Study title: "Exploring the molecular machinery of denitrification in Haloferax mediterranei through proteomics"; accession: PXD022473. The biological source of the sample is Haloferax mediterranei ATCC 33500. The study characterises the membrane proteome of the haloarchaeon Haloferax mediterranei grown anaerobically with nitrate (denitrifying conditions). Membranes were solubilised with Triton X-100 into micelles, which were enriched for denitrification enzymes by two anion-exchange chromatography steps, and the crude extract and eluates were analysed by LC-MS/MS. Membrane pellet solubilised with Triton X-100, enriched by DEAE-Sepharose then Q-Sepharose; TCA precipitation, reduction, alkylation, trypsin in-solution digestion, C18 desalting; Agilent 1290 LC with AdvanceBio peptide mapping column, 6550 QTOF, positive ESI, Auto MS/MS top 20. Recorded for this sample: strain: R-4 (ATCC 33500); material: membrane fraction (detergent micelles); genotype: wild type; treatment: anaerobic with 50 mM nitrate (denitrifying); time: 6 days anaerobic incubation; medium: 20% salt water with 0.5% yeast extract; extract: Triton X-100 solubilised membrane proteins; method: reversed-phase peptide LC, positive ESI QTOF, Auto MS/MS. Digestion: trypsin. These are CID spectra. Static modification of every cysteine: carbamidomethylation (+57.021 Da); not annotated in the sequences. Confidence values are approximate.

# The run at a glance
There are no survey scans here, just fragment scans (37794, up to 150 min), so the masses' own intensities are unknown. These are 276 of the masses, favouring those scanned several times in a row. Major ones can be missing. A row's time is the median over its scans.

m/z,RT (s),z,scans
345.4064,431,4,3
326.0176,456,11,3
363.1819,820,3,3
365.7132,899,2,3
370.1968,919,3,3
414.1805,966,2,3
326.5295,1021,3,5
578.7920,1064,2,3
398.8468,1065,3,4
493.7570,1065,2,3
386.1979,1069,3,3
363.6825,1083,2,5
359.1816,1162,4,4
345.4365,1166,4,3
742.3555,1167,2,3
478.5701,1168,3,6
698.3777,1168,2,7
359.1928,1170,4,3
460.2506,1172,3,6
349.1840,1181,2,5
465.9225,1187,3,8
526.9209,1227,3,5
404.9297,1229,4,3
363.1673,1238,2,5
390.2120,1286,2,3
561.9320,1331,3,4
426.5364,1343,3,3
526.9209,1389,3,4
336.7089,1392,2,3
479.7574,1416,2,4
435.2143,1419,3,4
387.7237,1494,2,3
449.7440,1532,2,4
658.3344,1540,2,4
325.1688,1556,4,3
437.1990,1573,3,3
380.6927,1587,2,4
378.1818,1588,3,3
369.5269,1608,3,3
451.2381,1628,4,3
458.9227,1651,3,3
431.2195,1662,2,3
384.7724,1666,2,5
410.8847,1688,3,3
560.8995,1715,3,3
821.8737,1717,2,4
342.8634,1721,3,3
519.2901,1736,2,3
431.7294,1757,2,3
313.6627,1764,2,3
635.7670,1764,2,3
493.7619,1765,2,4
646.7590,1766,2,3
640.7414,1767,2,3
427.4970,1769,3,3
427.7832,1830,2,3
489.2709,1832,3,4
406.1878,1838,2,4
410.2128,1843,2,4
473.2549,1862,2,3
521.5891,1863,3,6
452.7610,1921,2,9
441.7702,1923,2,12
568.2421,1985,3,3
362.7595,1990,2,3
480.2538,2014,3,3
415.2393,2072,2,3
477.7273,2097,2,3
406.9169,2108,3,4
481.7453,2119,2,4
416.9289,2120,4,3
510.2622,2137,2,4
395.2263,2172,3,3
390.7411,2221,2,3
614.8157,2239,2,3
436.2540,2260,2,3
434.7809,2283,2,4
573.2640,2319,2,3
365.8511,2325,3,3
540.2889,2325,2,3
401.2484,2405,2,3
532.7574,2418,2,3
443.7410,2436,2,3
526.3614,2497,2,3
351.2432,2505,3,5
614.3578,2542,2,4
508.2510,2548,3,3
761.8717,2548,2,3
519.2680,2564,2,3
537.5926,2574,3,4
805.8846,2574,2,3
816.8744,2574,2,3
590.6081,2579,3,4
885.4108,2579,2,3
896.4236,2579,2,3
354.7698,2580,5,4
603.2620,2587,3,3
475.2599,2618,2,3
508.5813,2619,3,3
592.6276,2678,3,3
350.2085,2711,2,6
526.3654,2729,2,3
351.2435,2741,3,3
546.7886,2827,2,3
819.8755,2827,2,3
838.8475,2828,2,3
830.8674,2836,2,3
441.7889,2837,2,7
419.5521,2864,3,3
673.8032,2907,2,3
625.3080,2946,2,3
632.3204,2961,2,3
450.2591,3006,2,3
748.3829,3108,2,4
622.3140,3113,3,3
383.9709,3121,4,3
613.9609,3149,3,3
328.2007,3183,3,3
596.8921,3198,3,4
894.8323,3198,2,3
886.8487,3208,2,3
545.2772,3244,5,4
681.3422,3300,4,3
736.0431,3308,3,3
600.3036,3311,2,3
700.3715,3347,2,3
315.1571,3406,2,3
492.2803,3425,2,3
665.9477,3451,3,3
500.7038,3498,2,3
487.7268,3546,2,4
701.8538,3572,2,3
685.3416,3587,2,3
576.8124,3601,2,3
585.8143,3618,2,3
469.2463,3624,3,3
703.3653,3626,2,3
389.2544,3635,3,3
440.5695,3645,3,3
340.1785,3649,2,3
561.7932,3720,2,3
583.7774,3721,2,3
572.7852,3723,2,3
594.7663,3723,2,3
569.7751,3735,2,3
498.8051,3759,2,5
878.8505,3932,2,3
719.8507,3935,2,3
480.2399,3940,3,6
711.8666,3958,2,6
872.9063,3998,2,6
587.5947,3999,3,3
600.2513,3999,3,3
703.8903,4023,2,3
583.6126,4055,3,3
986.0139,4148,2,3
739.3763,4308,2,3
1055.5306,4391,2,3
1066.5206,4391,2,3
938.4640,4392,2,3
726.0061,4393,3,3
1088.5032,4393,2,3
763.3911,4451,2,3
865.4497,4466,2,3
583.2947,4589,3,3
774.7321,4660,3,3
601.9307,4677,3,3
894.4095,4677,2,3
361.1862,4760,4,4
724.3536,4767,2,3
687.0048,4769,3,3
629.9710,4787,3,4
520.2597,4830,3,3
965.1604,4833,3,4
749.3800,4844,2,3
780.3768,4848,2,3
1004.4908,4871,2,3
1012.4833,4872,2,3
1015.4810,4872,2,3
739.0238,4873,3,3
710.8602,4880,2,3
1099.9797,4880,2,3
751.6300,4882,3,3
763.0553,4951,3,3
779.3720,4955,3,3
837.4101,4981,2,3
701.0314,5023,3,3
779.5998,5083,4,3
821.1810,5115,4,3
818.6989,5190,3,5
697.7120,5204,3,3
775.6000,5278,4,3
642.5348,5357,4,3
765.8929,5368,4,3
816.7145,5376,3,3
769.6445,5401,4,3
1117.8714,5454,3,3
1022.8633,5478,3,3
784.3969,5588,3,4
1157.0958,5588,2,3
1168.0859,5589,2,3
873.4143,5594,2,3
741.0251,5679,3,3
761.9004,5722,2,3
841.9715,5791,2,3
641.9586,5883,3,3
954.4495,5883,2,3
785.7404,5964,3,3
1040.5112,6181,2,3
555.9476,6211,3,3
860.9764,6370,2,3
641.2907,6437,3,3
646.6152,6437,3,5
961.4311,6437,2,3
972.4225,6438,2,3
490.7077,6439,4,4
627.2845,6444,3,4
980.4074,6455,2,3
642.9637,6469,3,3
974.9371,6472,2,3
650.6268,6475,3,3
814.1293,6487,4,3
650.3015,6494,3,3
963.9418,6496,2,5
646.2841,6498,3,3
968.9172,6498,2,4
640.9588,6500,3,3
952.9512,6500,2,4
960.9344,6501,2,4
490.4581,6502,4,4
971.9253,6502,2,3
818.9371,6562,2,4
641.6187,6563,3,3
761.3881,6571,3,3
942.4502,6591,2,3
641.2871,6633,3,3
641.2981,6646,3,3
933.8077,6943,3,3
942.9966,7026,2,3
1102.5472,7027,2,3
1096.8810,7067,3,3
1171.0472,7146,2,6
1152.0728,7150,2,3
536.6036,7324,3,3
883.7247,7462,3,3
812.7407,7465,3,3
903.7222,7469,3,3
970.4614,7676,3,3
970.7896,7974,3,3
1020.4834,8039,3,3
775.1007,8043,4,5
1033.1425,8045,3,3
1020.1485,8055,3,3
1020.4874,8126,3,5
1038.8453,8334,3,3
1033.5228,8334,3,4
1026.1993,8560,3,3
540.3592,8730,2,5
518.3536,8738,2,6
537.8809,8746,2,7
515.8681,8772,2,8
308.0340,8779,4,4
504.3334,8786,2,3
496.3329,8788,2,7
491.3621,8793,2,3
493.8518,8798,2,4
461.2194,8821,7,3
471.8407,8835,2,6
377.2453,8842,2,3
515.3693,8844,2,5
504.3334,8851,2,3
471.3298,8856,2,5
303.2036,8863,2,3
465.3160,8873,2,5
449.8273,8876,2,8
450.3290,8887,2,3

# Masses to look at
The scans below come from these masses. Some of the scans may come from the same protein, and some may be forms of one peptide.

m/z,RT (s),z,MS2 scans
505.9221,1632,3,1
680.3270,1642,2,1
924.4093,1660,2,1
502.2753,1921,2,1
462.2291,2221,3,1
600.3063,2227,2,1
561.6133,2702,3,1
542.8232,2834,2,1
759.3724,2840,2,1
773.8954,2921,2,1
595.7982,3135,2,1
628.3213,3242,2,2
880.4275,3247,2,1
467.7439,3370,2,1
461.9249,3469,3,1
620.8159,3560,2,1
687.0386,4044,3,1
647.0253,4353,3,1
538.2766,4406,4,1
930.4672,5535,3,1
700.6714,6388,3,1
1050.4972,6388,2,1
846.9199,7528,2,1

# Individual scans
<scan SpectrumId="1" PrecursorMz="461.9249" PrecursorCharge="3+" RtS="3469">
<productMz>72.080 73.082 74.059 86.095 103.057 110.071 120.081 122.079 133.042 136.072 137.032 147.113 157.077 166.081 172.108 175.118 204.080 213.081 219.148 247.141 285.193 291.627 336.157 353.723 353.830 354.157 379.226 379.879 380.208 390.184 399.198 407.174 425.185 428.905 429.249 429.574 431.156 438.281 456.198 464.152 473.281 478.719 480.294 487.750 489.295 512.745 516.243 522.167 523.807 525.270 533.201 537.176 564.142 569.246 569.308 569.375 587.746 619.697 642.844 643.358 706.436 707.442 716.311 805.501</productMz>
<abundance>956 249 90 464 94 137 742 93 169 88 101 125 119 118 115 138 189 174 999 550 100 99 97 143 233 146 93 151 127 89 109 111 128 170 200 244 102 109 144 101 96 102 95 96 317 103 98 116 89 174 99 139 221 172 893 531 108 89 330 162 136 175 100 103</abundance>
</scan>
Best candidate: VFCATVHPLLAR (0.99)
From: Ribose-phosphate pyrophosphokinase (prsA, I3R168)
Marked peaks: immonium V (72.080) | immonium T (74.059) | immonium L/I (86.095) | immonium H (110.071) | immonium F (120.081) | immonium C(cam) (133.042) | y1 (175.118) | a2 (219.148) | b2 (247.141) | y5++ (285.193) | y6++ (353.723) | y10+++ (379.879) | b7-H2O++ (399.198) | b3 (407.174) | y9-H2O++ (480.294) | y9++ (489.295) | y10++ (569.308) | y5 (569.375) | y11++ (642.844) | y6 (706.436) | y7 (805.501)

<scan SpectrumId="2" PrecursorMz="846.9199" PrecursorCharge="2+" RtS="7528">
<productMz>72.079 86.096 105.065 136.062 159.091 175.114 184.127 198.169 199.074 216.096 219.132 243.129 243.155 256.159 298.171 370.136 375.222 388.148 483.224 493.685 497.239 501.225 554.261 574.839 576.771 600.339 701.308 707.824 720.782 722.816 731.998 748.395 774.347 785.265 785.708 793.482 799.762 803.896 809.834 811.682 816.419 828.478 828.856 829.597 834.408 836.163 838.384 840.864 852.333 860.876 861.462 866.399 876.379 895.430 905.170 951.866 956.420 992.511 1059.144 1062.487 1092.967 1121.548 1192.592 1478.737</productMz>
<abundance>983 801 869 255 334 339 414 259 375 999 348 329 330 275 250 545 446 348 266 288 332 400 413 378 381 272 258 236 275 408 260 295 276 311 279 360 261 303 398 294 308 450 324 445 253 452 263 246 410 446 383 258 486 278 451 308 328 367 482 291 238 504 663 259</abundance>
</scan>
Best candidate: SQGDLAEMLEMLLDK (0.99)
From: Gas vesicle protein J (gvpJ, Q02235)
Marked peaks: immonium L/I (86.096) | b2-NH3 (199.074) | b2 (216.096) | b4-H2O (370.136) | y3 (375.222) | b4 (388.148) | b5-H2O (483.224) | b5 (501.225) | b6-H2O (554.261) | b7 (701.308) | y6 (748.395) | precursor-NH3++ (838.384) | y7 (861.462) | y8 (992.511) | y9 (1121.548) | y10 (1192.592)

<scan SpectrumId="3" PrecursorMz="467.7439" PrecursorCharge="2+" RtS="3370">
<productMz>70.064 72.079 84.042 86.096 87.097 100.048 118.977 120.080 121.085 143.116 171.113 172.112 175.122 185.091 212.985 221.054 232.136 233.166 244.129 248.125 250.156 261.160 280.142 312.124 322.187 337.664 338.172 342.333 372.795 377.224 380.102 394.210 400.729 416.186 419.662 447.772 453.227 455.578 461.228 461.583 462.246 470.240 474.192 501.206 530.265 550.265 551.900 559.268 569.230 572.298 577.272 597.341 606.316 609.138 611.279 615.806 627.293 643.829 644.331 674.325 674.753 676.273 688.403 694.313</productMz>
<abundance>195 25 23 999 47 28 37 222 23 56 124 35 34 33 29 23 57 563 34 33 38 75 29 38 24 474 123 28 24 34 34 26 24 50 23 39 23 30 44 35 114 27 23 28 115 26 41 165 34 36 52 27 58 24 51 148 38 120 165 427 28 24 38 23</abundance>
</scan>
Best candidate: FLPDTWR (0.90)
From: SDR family oxidoreductase (yusZ4, I3R2E7)
Marked peaks: immonium P (70.064) | immonium L/I (86.096) | immonium F (120.080) | immonium F 13C (121.085) | y1 (175.122) | a2 (233.166) | b2 (261.160) | y5++ (337.664) | y6++ (394.210) | y3 (462.246) | y4-H2O (559.268) | y4 (577.272) | y5 (674.325)

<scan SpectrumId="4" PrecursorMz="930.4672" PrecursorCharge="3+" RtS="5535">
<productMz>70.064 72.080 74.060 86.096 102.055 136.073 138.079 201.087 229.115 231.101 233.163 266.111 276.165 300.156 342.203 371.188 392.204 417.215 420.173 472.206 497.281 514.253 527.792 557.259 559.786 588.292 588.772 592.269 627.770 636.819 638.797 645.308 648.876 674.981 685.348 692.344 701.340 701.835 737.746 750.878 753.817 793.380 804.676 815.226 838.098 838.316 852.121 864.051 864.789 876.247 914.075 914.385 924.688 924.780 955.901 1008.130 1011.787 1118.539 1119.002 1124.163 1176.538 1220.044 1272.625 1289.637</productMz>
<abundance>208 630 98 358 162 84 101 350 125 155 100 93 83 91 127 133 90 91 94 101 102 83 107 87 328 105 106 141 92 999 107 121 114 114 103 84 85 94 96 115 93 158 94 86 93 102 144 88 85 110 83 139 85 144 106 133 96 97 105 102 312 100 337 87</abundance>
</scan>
Best candidate: AEVEAYDIDAVLVEPGPVETQFNQR (0.90)
From: SDR family oxidoreductase (yusZ4, I3R2E7)
Marked peaks: immonium P (70.064) | immonium V (72.080) | immonium T (74.060) | immonium L/I (86.096) | immonium E (102.055) | immonium Y (136.073) | b2 (201.087) | b3 (300.156) | LVE internal (342.203) | y3 (417.215) | y9++ (559.786) | y10++ (588.292) | y11++ (636.819) | y5 (692.344) | y12++ (701.340) | y13++ (750.878) | y6 (793.380) | precursor-NH3+++ (924.780) | y9 (1118.539) | b11 (1176.538) | y11 (1272.625) | b12 (1289.637)

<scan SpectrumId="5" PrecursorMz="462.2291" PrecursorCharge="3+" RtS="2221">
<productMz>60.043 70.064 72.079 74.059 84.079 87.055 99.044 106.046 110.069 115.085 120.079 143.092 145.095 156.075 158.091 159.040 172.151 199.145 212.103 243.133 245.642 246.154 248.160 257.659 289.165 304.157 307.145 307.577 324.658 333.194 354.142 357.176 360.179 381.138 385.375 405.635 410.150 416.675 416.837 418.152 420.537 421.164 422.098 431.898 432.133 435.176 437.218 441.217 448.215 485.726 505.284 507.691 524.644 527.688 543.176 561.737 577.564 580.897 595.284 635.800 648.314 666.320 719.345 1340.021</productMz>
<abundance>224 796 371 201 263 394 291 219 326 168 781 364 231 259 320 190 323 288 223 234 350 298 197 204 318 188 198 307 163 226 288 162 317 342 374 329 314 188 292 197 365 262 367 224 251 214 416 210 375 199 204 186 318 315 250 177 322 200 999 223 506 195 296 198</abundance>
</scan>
Best candidate: HLADPNAAFSDAR (0.99)
From: DUF7124 domain-containing protein (HFX_2355, I3R732)
Marked peaks: immonium S (60.043) | immonium P (70.064) | immonium N (87.055) | immonium H (110.069) | immonium F (120.079) | y1-NH3 (158.091) | y2 (246.154) | b6++ (324.658) | b7++ (360.179) | b4 (437.218) | y4 (448.215) | b11-NH3++ (561.737) | y5 (595.284) | b6 (648.314) | y6 (666.320) | b7 (719.345)

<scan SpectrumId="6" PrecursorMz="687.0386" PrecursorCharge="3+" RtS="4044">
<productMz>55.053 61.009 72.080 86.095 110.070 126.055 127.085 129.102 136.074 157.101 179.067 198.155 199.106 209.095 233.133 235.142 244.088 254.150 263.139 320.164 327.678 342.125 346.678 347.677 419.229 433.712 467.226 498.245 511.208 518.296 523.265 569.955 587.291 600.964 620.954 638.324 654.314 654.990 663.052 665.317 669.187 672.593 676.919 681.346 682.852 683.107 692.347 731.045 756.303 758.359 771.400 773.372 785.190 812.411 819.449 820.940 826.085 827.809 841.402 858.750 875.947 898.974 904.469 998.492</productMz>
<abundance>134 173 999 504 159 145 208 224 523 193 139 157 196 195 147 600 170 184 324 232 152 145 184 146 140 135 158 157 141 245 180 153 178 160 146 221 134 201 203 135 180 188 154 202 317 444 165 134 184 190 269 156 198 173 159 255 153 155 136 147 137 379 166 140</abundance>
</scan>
Best candidate: YVGVVSEKPTYVVTNFTR (0.90)
From: DUF7124 domain-containing protein (HFX_2355, I3R732)
Marked peaks: immonium V (72.080) | immonium Y (136.074) | a2 (235.142) | b2 (263.139) | b3 (320.164) | b4 (419.229) | b5 (518.296) | y5 (638.324) | precursor-NH3+++ (681.346) | y13++ (771.400) | y14-NH3++ (812.411) | y14++ (820.940) | y16++ (898.974)

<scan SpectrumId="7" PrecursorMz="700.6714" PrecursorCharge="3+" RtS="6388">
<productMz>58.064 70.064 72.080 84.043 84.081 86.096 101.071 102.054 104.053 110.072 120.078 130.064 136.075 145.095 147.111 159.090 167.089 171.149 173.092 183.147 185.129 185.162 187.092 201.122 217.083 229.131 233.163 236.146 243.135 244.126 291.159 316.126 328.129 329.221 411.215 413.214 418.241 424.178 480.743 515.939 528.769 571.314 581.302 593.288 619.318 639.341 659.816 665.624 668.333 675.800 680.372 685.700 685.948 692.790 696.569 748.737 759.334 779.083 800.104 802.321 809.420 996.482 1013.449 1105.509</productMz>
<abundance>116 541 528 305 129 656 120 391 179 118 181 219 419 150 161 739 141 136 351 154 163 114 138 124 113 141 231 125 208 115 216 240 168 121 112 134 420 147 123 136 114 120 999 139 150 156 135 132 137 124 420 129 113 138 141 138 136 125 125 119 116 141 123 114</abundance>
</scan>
Best candidate: TAALDFLDEEWEVYATAR (0.90)
From: SDR family oxidoreductase (yusZ4, I3R2E7)
Marked peaks: immonium V (72.080) | immonium L/I (86.096) | immonium E (102.054) | immonium F (120.078) | immonium Y (136.075) | a2 (145.095) | immonium W (159.090) | b2 (173.092) | AL internal (185.129) | y2-NH3 (229.131) | b3 (244.126) | y5++ (291.159) | y4 (418.241) | y5 (581.302) | b6 (619.318) | y11-H2O++ (675.800) | y6 (680.372) | y7 (809.420) | b10 (1105.509)

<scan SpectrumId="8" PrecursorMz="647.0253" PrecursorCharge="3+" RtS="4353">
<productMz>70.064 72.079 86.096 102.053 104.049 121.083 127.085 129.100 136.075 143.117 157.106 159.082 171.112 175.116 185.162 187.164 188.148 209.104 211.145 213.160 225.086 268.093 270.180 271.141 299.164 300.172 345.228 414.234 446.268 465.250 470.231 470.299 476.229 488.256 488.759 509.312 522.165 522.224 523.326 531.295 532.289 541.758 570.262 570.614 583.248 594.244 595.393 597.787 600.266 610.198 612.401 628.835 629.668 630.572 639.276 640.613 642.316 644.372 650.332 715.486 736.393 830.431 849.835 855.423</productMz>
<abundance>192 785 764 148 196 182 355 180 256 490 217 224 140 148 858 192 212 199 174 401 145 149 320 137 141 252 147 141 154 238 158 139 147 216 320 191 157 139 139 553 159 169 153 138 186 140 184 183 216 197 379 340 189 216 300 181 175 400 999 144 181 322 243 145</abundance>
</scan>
Best candidate: VIGTVGLPGSGK[Carbamyl]GELADVAR (0.40)
From: Dephospho-CoA kinase (C439_09700, M0J142), if the peptide is right
Marked peaks: immonium P (70.064) | immonium V (72.079) | immonium L/I (86.096) | y1 (175.116) | a2 (185.162) | b2 (213.160) | b3 (270.180) | y3 (345.228) | b5 (470.299) | b6-H2O (509.312) | y5 (531.295) | y6 (644.372) | y13++ (650.332) | y8 (830.431)

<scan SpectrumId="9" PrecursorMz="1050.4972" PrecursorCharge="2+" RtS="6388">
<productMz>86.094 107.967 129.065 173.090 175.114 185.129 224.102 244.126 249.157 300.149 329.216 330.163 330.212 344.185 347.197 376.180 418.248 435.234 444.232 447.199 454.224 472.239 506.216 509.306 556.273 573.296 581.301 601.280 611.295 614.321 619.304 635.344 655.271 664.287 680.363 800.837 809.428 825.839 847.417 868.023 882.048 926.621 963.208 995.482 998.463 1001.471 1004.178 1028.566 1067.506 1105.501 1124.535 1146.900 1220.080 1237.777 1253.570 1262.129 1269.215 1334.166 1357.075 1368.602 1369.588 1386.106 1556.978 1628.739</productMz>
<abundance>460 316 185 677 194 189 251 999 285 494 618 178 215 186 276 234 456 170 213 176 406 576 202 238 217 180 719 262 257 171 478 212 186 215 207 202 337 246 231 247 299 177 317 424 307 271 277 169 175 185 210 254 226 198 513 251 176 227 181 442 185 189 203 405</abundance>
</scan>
Same neutral mass as scan 7, in a different charge state and at about the same time. The peaks in common include scan 7's b2, b3, b6, b10, y4, y5, y6 and y7.
Best candidate: TAALDFLDEEWEVYATAR (0.99)
From: SDR family oxidoreductase (yusZ4, I3R2E7)
Marked peaks: immonium L/I (86.094) | b2 (173.090) | AL internal (185.129) | b3 (244.126) | y3 (347.197) | y4 (418.248) | b5-H2O (454.224) | b5 (472.239) | y5 (581.301) | b6 (619.304) | y6 (680.363) | y7 (809.428) | b8 (847.417) | y8 (995.482) | b10 (1105.501) | y9 (1124.535) | y10 (1253.570) | y11 (1368.602) | y13 (1628.739)

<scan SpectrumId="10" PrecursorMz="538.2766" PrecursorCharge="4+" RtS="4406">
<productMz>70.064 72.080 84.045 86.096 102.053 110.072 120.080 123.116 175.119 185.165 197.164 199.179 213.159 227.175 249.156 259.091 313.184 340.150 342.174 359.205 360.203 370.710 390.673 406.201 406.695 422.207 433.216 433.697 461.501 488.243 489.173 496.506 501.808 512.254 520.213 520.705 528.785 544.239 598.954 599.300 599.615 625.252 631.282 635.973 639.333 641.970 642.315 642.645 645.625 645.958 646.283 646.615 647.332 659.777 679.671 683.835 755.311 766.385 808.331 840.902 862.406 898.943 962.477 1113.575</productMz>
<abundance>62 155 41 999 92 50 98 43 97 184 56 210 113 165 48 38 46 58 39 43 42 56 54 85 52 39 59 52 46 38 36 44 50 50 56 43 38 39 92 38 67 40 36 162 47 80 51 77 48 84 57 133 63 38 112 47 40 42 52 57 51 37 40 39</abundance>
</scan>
Best candidate: LLEAGHDVYLIDWHEPSR (0.90)
From: Poly(3-hydroxyalkanoate) polymerase subunit PhaC (phaC3, I3RBD8)
Marked peaks: immonium P (70.064) | immonium V (72.080) | immonium E-H2O (84.045) | immonium L/I (86.096) | immonium H (110.072) | y1 (175.119) | a2 (199.179) | b2 (227.175) | y3-NH3 (342.174) | y3 (359.205) | y6++ (406.201) | y4 (488.243) | y15+++ (598.954) | y16+++ (641.970) | y17+++ (679.671) | y14++ (862.406)

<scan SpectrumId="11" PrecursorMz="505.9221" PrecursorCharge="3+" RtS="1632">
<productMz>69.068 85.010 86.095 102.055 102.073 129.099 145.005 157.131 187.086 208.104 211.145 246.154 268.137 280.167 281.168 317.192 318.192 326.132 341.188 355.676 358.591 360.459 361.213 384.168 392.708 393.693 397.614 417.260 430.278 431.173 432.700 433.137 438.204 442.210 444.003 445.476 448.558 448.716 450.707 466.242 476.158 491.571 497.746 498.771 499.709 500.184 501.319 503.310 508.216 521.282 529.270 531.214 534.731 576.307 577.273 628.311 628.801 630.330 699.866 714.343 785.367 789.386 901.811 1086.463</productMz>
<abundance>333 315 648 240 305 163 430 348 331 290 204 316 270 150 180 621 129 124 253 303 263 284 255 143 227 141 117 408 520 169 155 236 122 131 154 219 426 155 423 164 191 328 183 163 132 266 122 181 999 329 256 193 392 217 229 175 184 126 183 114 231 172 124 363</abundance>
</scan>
Best candidate: ALREEEGDDAIAAR (0.90)
From: Dephospho-CoA kinase (C439_09700, M0J142)
Marked peaks: immonium L/I (86.095) | immonium E (102.055) | a2 (157.131) | y2 (246.154) | y3 (317.192) | b6-H2O++ (355.676) | y4 (430.278) | b8++ (450.707) | b9-NH3++ (499.709) | y5 (501.319) | b9++ (508.216) | b10-H2O++ (534.731) | y7-NH3 (714.343) | b7 (785.367) | b10 (1086.463)

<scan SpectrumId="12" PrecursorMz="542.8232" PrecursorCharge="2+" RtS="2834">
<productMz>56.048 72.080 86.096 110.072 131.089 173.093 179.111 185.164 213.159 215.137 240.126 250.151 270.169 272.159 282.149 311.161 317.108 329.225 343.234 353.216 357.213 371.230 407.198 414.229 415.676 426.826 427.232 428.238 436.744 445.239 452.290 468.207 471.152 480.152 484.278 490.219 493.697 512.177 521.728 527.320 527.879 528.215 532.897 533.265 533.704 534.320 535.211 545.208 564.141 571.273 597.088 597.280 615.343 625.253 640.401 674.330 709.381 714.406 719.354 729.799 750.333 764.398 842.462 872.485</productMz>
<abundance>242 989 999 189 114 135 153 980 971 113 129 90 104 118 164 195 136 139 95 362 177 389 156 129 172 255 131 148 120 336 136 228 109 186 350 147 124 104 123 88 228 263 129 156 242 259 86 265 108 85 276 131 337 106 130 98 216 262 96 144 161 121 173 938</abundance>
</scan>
Best candidate: VIGTVGLPGSGK (0.90)
From: Dephospho-CoA kinase (C439_09700, M0J142)
Marked peaks: immonium V (72.080) | immonium L/I (86.096) | a2 (185.164) | b2 (213.159) | IGT internal (272.159) | a4 (343.234) | b4-H2O (353.216) | b4 (371.230) | y5-H2O (427.232) | y10++ (436.744) | y5 (445.239) | b5-H2O (452.290) | y11-H2O++ (484.278) | b6 (527.320) | y7 (615.343) | b7 (640.401) | y8 (714.406) | y10 (872.485)

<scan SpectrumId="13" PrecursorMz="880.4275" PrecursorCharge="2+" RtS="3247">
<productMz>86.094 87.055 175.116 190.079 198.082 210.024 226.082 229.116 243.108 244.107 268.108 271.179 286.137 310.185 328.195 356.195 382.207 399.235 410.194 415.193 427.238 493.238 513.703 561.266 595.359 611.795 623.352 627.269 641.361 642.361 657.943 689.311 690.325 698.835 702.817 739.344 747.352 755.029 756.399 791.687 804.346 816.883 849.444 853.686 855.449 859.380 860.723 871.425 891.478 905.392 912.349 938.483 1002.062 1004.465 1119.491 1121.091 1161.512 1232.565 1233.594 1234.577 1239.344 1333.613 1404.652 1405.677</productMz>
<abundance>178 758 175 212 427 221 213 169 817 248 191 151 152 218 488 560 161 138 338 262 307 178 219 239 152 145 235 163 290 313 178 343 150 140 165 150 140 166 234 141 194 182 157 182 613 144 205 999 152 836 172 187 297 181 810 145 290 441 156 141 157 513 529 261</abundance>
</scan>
Best candidate: GANIATLDVTDQGDVDR (0.99)
From: SDR family oxidoreductase (yusZ4, I3R2E7)
Marked peaks: immonium L/I (86.094) | immonium N (87.055) | y1 (175.116) | b3-NH3 (226.082) | LD internal (229.116) | b3 (243.108) | a4 (328.195) | b4 (356.195) | a5 (399.235) | b5 (427.238) | y5 (561.266) | b7-H2O (623.352) | b7 (641.361) | y6 (689.311) | b8 (756.399) | y7 (804.346) | b9 (855.449) | precursor-H2O++ (871.425) | y8 (905.392) | b10-H2O (938.483) | y9 (1004.465) | y10 (1119.491) | y11 (1232.565) | y12 (1333.613) | y13 (1404.652)

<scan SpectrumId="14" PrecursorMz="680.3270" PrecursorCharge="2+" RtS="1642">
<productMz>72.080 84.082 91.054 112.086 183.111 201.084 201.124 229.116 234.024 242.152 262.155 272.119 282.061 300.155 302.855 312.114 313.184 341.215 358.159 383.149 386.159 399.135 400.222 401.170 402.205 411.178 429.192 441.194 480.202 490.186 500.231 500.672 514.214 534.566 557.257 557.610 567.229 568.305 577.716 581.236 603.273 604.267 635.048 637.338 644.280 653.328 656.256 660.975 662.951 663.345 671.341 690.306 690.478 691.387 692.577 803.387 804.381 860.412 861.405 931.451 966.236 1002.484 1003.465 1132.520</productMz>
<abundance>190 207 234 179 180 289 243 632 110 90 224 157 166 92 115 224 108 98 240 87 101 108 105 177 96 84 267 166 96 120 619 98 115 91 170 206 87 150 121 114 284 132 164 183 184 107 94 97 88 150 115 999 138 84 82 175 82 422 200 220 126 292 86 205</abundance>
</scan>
Best candidate: VEEAAGISPDESR (0.99)
From: Gas vesicle protein J (gvpJ, Q02235)
Marked peaks: immonium V (72.080) | immonium R-NH3 (112.086) | a2 (201.124) | b2 (229.116) | y2 (262.155) | b3 (358.159) | EEAA internal (401.170) | y7++ (402.205) | b4 (429.192) | b5 (500.231) | b6 (557.257) | y5 (603.273) | y6 (690.306) | y7 (803.387) | y8 (860.412) | y9 (931.451) | y10 (1002.484)

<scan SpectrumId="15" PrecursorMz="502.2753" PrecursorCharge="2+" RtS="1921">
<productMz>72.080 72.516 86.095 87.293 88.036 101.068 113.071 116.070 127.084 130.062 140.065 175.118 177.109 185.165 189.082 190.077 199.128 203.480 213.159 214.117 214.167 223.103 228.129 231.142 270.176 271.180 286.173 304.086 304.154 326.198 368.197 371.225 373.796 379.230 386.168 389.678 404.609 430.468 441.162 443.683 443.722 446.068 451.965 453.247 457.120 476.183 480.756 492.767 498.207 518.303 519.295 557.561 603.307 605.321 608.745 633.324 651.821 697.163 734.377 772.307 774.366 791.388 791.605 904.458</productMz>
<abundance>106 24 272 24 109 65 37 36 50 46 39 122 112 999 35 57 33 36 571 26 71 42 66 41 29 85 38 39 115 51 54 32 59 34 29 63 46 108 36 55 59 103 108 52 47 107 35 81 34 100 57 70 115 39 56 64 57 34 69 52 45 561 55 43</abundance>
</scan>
Best candidate: VIGTDTIER (0.99)
From: Ribose-phosphate pyrophosphokinase (prsA, I3R168)
Marked peaks: immonium V (72.080) | immonium L/I (86.095) | y1 (175.118) | a2 (185.165) | b2 (213.159) | b4 (371.225) | y4 (518.303) | y5 (633.324) | y6 (734.377) | y7-NH3 (774.366) | y7 (791.388) | y8 (904.458)

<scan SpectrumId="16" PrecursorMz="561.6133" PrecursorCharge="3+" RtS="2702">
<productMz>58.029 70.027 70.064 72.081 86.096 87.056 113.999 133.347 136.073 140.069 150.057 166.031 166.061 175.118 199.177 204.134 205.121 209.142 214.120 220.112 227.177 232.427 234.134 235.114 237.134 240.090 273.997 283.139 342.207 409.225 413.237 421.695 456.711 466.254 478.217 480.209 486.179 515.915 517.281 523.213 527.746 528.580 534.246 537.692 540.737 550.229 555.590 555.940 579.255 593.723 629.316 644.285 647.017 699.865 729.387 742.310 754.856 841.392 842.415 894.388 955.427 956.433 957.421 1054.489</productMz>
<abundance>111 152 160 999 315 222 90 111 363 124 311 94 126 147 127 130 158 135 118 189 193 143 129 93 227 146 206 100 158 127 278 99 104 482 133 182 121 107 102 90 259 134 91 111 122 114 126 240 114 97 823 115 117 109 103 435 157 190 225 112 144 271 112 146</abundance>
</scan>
Best candidate: VHDQFDVNVYGPHR (0.90)
From: SDR family oxidoreductase (yusZ4, I3R2E7)
Marked peaks: immonium P (70.064) | immonium V (72.081) | immonium N (87.056) | immonium Y (136.073) | y1 (175.118) | y3++ (205.121) | a2 (209.142) | VN internal (214.120) | b2 (237.134) | y3 (409.225) | y4 (466.254) | b8++ (478.217) | b9++ (527.746) | y13+++ (528.580) | precursor-NH3+++ (555.940) | y5 (629.316) | b6 (742.310) | b13++ (754.856) | b7 (841.392) | y7 (842.415) | b8 (955.427) | b9 (1054.489)

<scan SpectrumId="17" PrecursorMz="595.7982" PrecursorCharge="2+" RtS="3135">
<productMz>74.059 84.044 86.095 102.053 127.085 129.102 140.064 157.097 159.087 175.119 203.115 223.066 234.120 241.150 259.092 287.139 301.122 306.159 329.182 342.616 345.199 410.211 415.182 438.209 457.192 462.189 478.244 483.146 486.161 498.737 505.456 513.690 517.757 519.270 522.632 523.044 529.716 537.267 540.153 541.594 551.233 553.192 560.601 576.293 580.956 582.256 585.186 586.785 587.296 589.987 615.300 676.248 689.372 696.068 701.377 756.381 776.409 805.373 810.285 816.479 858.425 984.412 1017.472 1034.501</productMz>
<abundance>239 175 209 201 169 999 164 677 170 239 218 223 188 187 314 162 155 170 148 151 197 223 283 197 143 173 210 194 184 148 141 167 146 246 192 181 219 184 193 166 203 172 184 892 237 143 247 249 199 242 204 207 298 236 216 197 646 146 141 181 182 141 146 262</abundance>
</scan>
Best candidate: GVEESLGNVMR (0.99)
From: DUF7124 domain-containing protein (HFX_2355, I3R732)
Marked peaks: immonium E-H2O (84.044) | immonium L/I (86.095) | a2 (129.102) | b2 (157.097) | y1 (175.119) | y2 (306.159) | b4 (415.182) | y9++ (517.757) | y4 (519.270) | y5 (576.293) | precursor-H2O++ (586.785) | b6 (615.300) | y6 (689.372) | y7 (776.409) | y9-NH3 (1017.472) | y9 (1034.501)

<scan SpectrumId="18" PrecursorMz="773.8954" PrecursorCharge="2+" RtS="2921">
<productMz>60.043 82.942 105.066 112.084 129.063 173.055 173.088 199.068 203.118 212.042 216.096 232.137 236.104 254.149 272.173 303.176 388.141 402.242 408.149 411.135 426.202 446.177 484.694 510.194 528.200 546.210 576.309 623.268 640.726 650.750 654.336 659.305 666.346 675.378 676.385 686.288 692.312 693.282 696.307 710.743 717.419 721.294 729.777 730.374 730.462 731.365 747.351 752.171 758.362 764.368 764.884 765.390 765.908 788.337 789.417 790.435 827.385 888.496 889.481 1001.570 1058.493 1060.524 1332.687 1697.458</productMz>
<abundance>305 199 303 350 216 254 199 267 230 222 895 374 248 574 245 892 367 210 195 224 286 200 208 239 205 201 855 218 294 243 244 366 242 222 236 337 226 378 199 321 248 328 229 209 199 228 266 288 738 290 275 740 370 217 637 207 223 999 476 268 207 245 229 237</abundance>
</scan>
Best candidate: SQGDGTIVNVSSVAGR (0.99)
From: SDR family oxidoreductase (yusZ4, I3R2E7)
Marked peaks: a1 (60.043) | GD internal (173.055) | b2-NH3 (199.068) | b2 (216.096) | y2 (232.137) | y3 (303.176) | b4 (388.141) | y4 (402.242) | b6-H2O (528.200) | b6 (546.210) | y6 (576.309) | b7 (659.305) | y14++ (666.346) | y7 (675.378) | y15++ (730.374) | b8 (758.362) | precursor-H2O++ (764.884) | precursor-NH3++ (765.390) | y8 (789.417) | y9 (888.496) | y10 (1001.570) | b11 (1058.493)

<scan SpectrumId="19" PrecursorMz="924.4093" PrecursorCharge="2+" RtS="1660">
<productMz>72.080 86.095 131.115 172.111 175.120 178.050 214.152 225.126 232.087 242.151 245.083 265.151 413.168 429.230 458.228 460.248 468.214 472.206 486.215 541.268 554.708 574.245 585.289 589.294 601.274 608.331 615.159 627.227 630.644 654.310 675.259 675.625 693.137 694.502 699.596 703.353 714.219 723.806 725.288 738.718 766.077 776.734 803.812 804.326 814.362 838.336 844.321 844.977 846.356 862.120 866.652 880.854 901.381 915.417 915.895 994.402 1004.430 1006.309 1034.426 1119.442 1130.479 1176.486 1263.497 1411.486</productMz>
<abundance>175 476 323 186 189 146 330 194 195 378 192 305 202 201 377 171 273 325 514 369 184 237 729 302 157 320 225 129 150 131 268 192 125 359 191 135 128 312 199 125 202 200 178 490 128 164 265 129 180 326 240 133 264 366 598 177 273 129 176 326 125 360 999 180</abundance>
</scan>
Best candidate: LQDEVSGN[Deamidated]GEDNEGVER (0.85)
From: SDR family oxidoreductase (yusZ4, I3R2E7)
Marked peaks: immonium V (72.080) | immonium L/I (86.095) | y1 (175.120) | a2 (214.152) | b2-NH3 (225.126) | b2 (242.151) | y4 (460.248) | b4-H2O (468.214) | b4 (486.215) | b5 (585.289) | y5 (589.294) | b6-H2O (654.310) | y15++ (803.812) | b9 (901.381) | precursor-NH3++ (915.895) | y9 (1004.430) | y10 (1119.442) | y11 (1176.486) | y12 (1263.497)

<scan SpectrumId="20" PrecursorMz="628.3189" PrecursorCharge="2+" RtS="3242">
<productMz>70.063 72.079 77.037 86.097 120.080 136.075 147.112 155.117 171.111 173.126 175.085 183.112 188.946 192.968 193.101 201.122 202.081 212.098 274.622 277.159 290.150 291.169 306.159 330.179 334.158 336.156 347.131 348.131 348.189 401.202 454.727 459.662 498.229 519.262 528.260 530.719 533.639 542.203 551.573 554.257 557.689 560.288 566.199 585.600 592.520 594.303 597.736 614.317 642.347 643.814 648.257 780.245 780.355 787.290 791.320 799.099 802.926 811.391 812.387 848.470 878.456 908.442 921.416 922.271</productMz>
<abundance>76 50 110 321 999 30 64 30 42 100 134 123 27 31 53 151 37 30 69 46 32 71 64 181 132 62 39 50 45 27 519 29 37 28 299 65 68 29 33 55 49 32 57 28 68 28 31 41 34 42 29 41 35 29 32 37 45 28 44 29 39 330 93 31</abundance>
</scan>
Best candidate: ISFPGGGVYSGSK (0.99)
From: SDR family oxidoreductase (yusZ4, I3R2E7)
Marked peaks: immonium P (70.063) | immonium V (72.079) | immonium L/I (86.097) | immonium F (120.080) | immonium Y (136.075) | y1 (147.112) | a2 (173.126) | b2-H2O (183.112) | b2 (201.122) | y3 (291.169) | b3-H2O (330.179) | b3 (348.189) | y10++ (454.727) | y11-H2O++ (519.262) | y11++ (528.260) | y9 (811.391) | b9 (878.456) | y10 (908.442)

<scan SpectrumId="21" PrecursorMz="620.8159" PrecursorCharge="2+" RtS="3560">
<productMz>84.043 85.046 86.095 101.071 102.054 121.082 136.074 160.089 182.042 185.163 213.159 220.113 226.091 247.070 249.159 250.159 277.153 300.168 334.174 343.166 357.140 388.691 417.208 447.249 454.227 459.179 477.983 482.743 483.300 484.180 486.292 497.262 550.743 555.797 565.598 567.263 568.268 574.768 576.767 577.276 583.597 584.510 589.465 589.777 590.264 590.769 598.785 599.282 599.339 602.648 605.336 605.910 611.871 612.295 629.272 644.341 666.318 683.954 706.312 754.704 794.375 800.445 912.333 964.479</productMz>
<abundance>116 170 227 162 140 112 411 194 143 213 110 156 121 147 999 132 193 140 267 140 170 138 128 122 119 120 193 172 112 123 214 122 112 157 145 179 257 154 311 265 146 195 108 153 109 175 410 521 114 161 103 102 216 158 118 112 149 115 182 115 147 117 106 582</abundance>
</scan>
Best candidate: YLGLQDYVNR (0.90)
From: Poly(3-hydroxyalkanoate) polymerase subunit PhaC (phaC3, I3RBD8)
Marked peaks: immonium Q-NH3 (84.043) | immonium L/I (86.095) | immonium Q (101.071) | immonium Y (136.074) | a2 (249.159) | b2 (277.153) | b3 (334.174) | y8++ (482.743) | y5 (666.318) | y6 (794.375) | y8 (964.479)

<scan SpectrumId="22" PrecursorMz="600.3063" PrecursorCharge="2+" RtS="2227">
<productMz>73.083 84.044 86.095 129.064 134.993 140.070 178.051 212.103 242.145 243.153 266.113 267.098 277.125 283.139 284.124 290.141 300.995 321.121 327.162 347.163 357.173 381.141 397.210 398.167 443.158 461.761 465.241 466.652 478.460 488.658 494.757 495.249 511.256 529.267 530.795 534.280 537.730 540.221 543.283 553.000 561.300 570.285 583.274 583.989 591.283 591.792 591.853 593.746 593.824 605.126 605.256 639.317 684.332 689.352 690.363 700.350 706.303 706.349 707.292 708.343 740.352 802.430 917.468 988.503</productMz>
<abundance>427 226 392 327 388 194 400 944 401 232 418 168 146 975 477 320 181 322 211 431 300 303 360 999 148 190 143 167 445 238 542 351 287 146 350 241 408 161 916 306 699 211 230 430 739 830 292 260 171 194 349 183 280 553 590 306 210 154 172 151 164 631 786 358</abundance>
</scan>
Best candidate: NPADIQTLGDR (0.99)
From: SDR family oxidoreductase (yusZ4, I3R2E7)
Marked peaks: immonium Q-NH3 (84.044) | immonium L/I (86.095) | b2 (212.103) | b3-NH3 (266.113) | b3 (283.139) | PAD internal (284.124) | y2 (290.141) | y3 (347.163) | b4-NH3 (381.141) | PADI internal (397.210) | b4 (398.167) | y9++ (494.757) | b5 (511.256) | y10-H2O++ (534.280) | y10++ (543.283) | y5 (561.300) | precursor-NH3++ (591.792) | b6 (639.317) | y6 (689.352) | b7 (740.352) | y7 (802.430) | y8 (917.468) | y9 (988.503)

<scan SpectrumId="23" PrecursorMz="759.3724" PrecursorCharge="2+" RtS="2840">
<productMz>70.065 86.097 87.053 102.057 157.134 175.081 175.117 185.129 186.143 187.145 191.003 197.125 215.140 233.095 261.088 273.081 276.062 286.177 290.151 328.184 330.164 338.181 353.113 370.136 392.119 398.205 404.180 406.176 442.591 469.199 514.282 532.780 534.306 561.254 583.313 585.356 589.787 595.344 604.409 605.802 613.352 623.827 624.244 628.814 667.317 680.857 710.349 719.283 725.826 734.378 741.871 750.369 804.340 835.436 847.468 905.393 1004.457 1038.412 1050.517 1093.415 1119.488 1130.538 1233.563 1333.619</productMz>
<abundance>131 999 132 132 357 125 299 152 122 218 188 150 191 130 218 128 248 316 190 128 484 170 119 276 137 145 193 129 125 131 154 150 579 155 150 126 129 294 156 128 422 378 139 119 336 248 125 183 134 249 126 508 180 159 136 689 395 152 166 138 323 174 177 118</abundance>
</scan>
Compared with scan 13, this peptide measures about 242.11 Da lighter. Recurring here: that scan's y1, y5, y7, y8, y9, y10 and y12. Moved by the same mass: that scan's b5 to 185.129 (b2 here), b8 to 514.282 (b5 here), b9 to 613.352 (b6 here).
Best candidate: IATLDVTDQGDVDR (0.99)
From: SDR family oxidoreductase (yusZ4, I3R2E7)
Marked peaks: immonium L/I (86.097) | a2 (157.134) | y1 (175.117) | b2 (185.129) | TL-CO internal (187.145) | TL internal (215.140) | b3 (286.177) | y2 (290.151) | LDV internal (328.184) | TLD internal (330.164) | b5 (514.282) | y5 (561.254) | a6 (585.356) | b6-H2O (595.344) | b6 (613.352) | y12++ (667.317) | precursor-H2O++ (750.369) | y7 (804.340) | y8 (905.393) | y9 (1004.457) | y10 (1119.488) | y12 (1333.619)

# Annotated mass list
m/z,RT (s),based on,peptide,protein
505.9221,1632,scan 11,ALREEEGDDAIAAR,Dephospho-CoA kinase (M0J142)
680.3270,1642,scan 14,VEEAAGISPDESR,gvpJ
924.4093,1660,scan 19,LQDEVSGN[Deamidated]GEDNEGVER,yusZ4
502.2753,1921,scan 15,VIGTDTIER,prsA
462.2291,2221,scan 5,HLADPNAAFSDAR,DUF7124 domain-containing protein (I3R732)
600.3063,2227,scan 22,NPADIQTLGDR,yusZ4
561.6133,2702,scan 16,VHDQFDVNVYGPHR,yusZ4
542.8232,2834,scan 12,VIGTVGLPGSGK,Dephospho-CoA kinase (M0J142)
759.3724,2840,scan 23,IATLDVTDQGDVDR,yusZ4
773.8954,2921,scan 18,SQGDGTIVNVSSVAGR,yusZ4
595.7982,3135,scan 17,GVEESLGNVMR,DUF7124 domain-containing protein (I3R732)
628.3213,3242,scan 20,ISFPGGGVYSGSK,yusZ4
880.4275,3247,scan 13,GANIATLDVTDQGDVDR,yusZ4
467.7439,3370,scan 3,FLPDTWR,yusZ4
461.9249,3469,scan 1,VFCATVHPLLAR,prsA
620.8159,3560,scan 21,YLGLQDYVNR,phaC3
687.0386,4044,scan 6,YVGVVSEKPTYVVTNFTR,DUF7124 domain-containing protein (I3R732)
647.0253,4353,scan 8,VIGTVGLPGSGK[Carbamyl]GELADVAR (only a guess),"Dephospho-CoA kinase (M0J142), if the peptide is right"
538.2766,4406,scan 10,LLEAGHDVYLIDWHEPSR,phaC3
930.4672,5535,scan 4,AEVEAYDIDAVLVEPGPVETQFNQR,yusZ4
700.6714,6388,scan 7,TAALDFLDEEWEVYATAR,yusZ4
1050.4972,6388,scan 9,TAALDFLDEEWEVYATAR,yusZ4
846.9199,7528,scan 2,SQGDLAEMLEMLLDK,gvpJ

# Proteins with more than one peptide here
- Scans 1 and 15: 2 peptides of Ribose-phosphate pyrophosphokinase (prsA, I3R168). These scans cover residues 233-244 and 258-266 of its 283 residues.
- Scans 2 and 14: 2 peptides of Gas vesicle protein J (gvpJ, Q02235). These scans cover residues 9-23 and 71-83 of its 114 residues.
- Scans 3, 4, 7, 9, 13, 16, 18, 19, 20, 22 and 23: 10 peptides of SDR family oxidoreductase (yusZ4, I3R2E7). These scans cover residues 18-63, 98-111, 122-150, 162-203 and 264-270 of its 281 residues.
- Scans 5, 6 and 17: 3 peptides of DUF7124 domain-containing protein (HFX_2355, I3R732). These scans cover residues 21-33, 38-55 and 69-79 of its 140 residues.
- Scans 10 and 21: 2 peptides of Poly(3-hydroxyalkanoate) polymerase subunit PhaC (phaC3, I3RBD8). These scans cover residues 105-122 and 126-135 of its 566 residues.
- Scans 11 and 12: 2 peptides of Dephospho-CoA kinase (C439_09700, M0J142). These scans cover residues 34-45 and 87-100 of its 220 residues. Scan 8 may belong here too.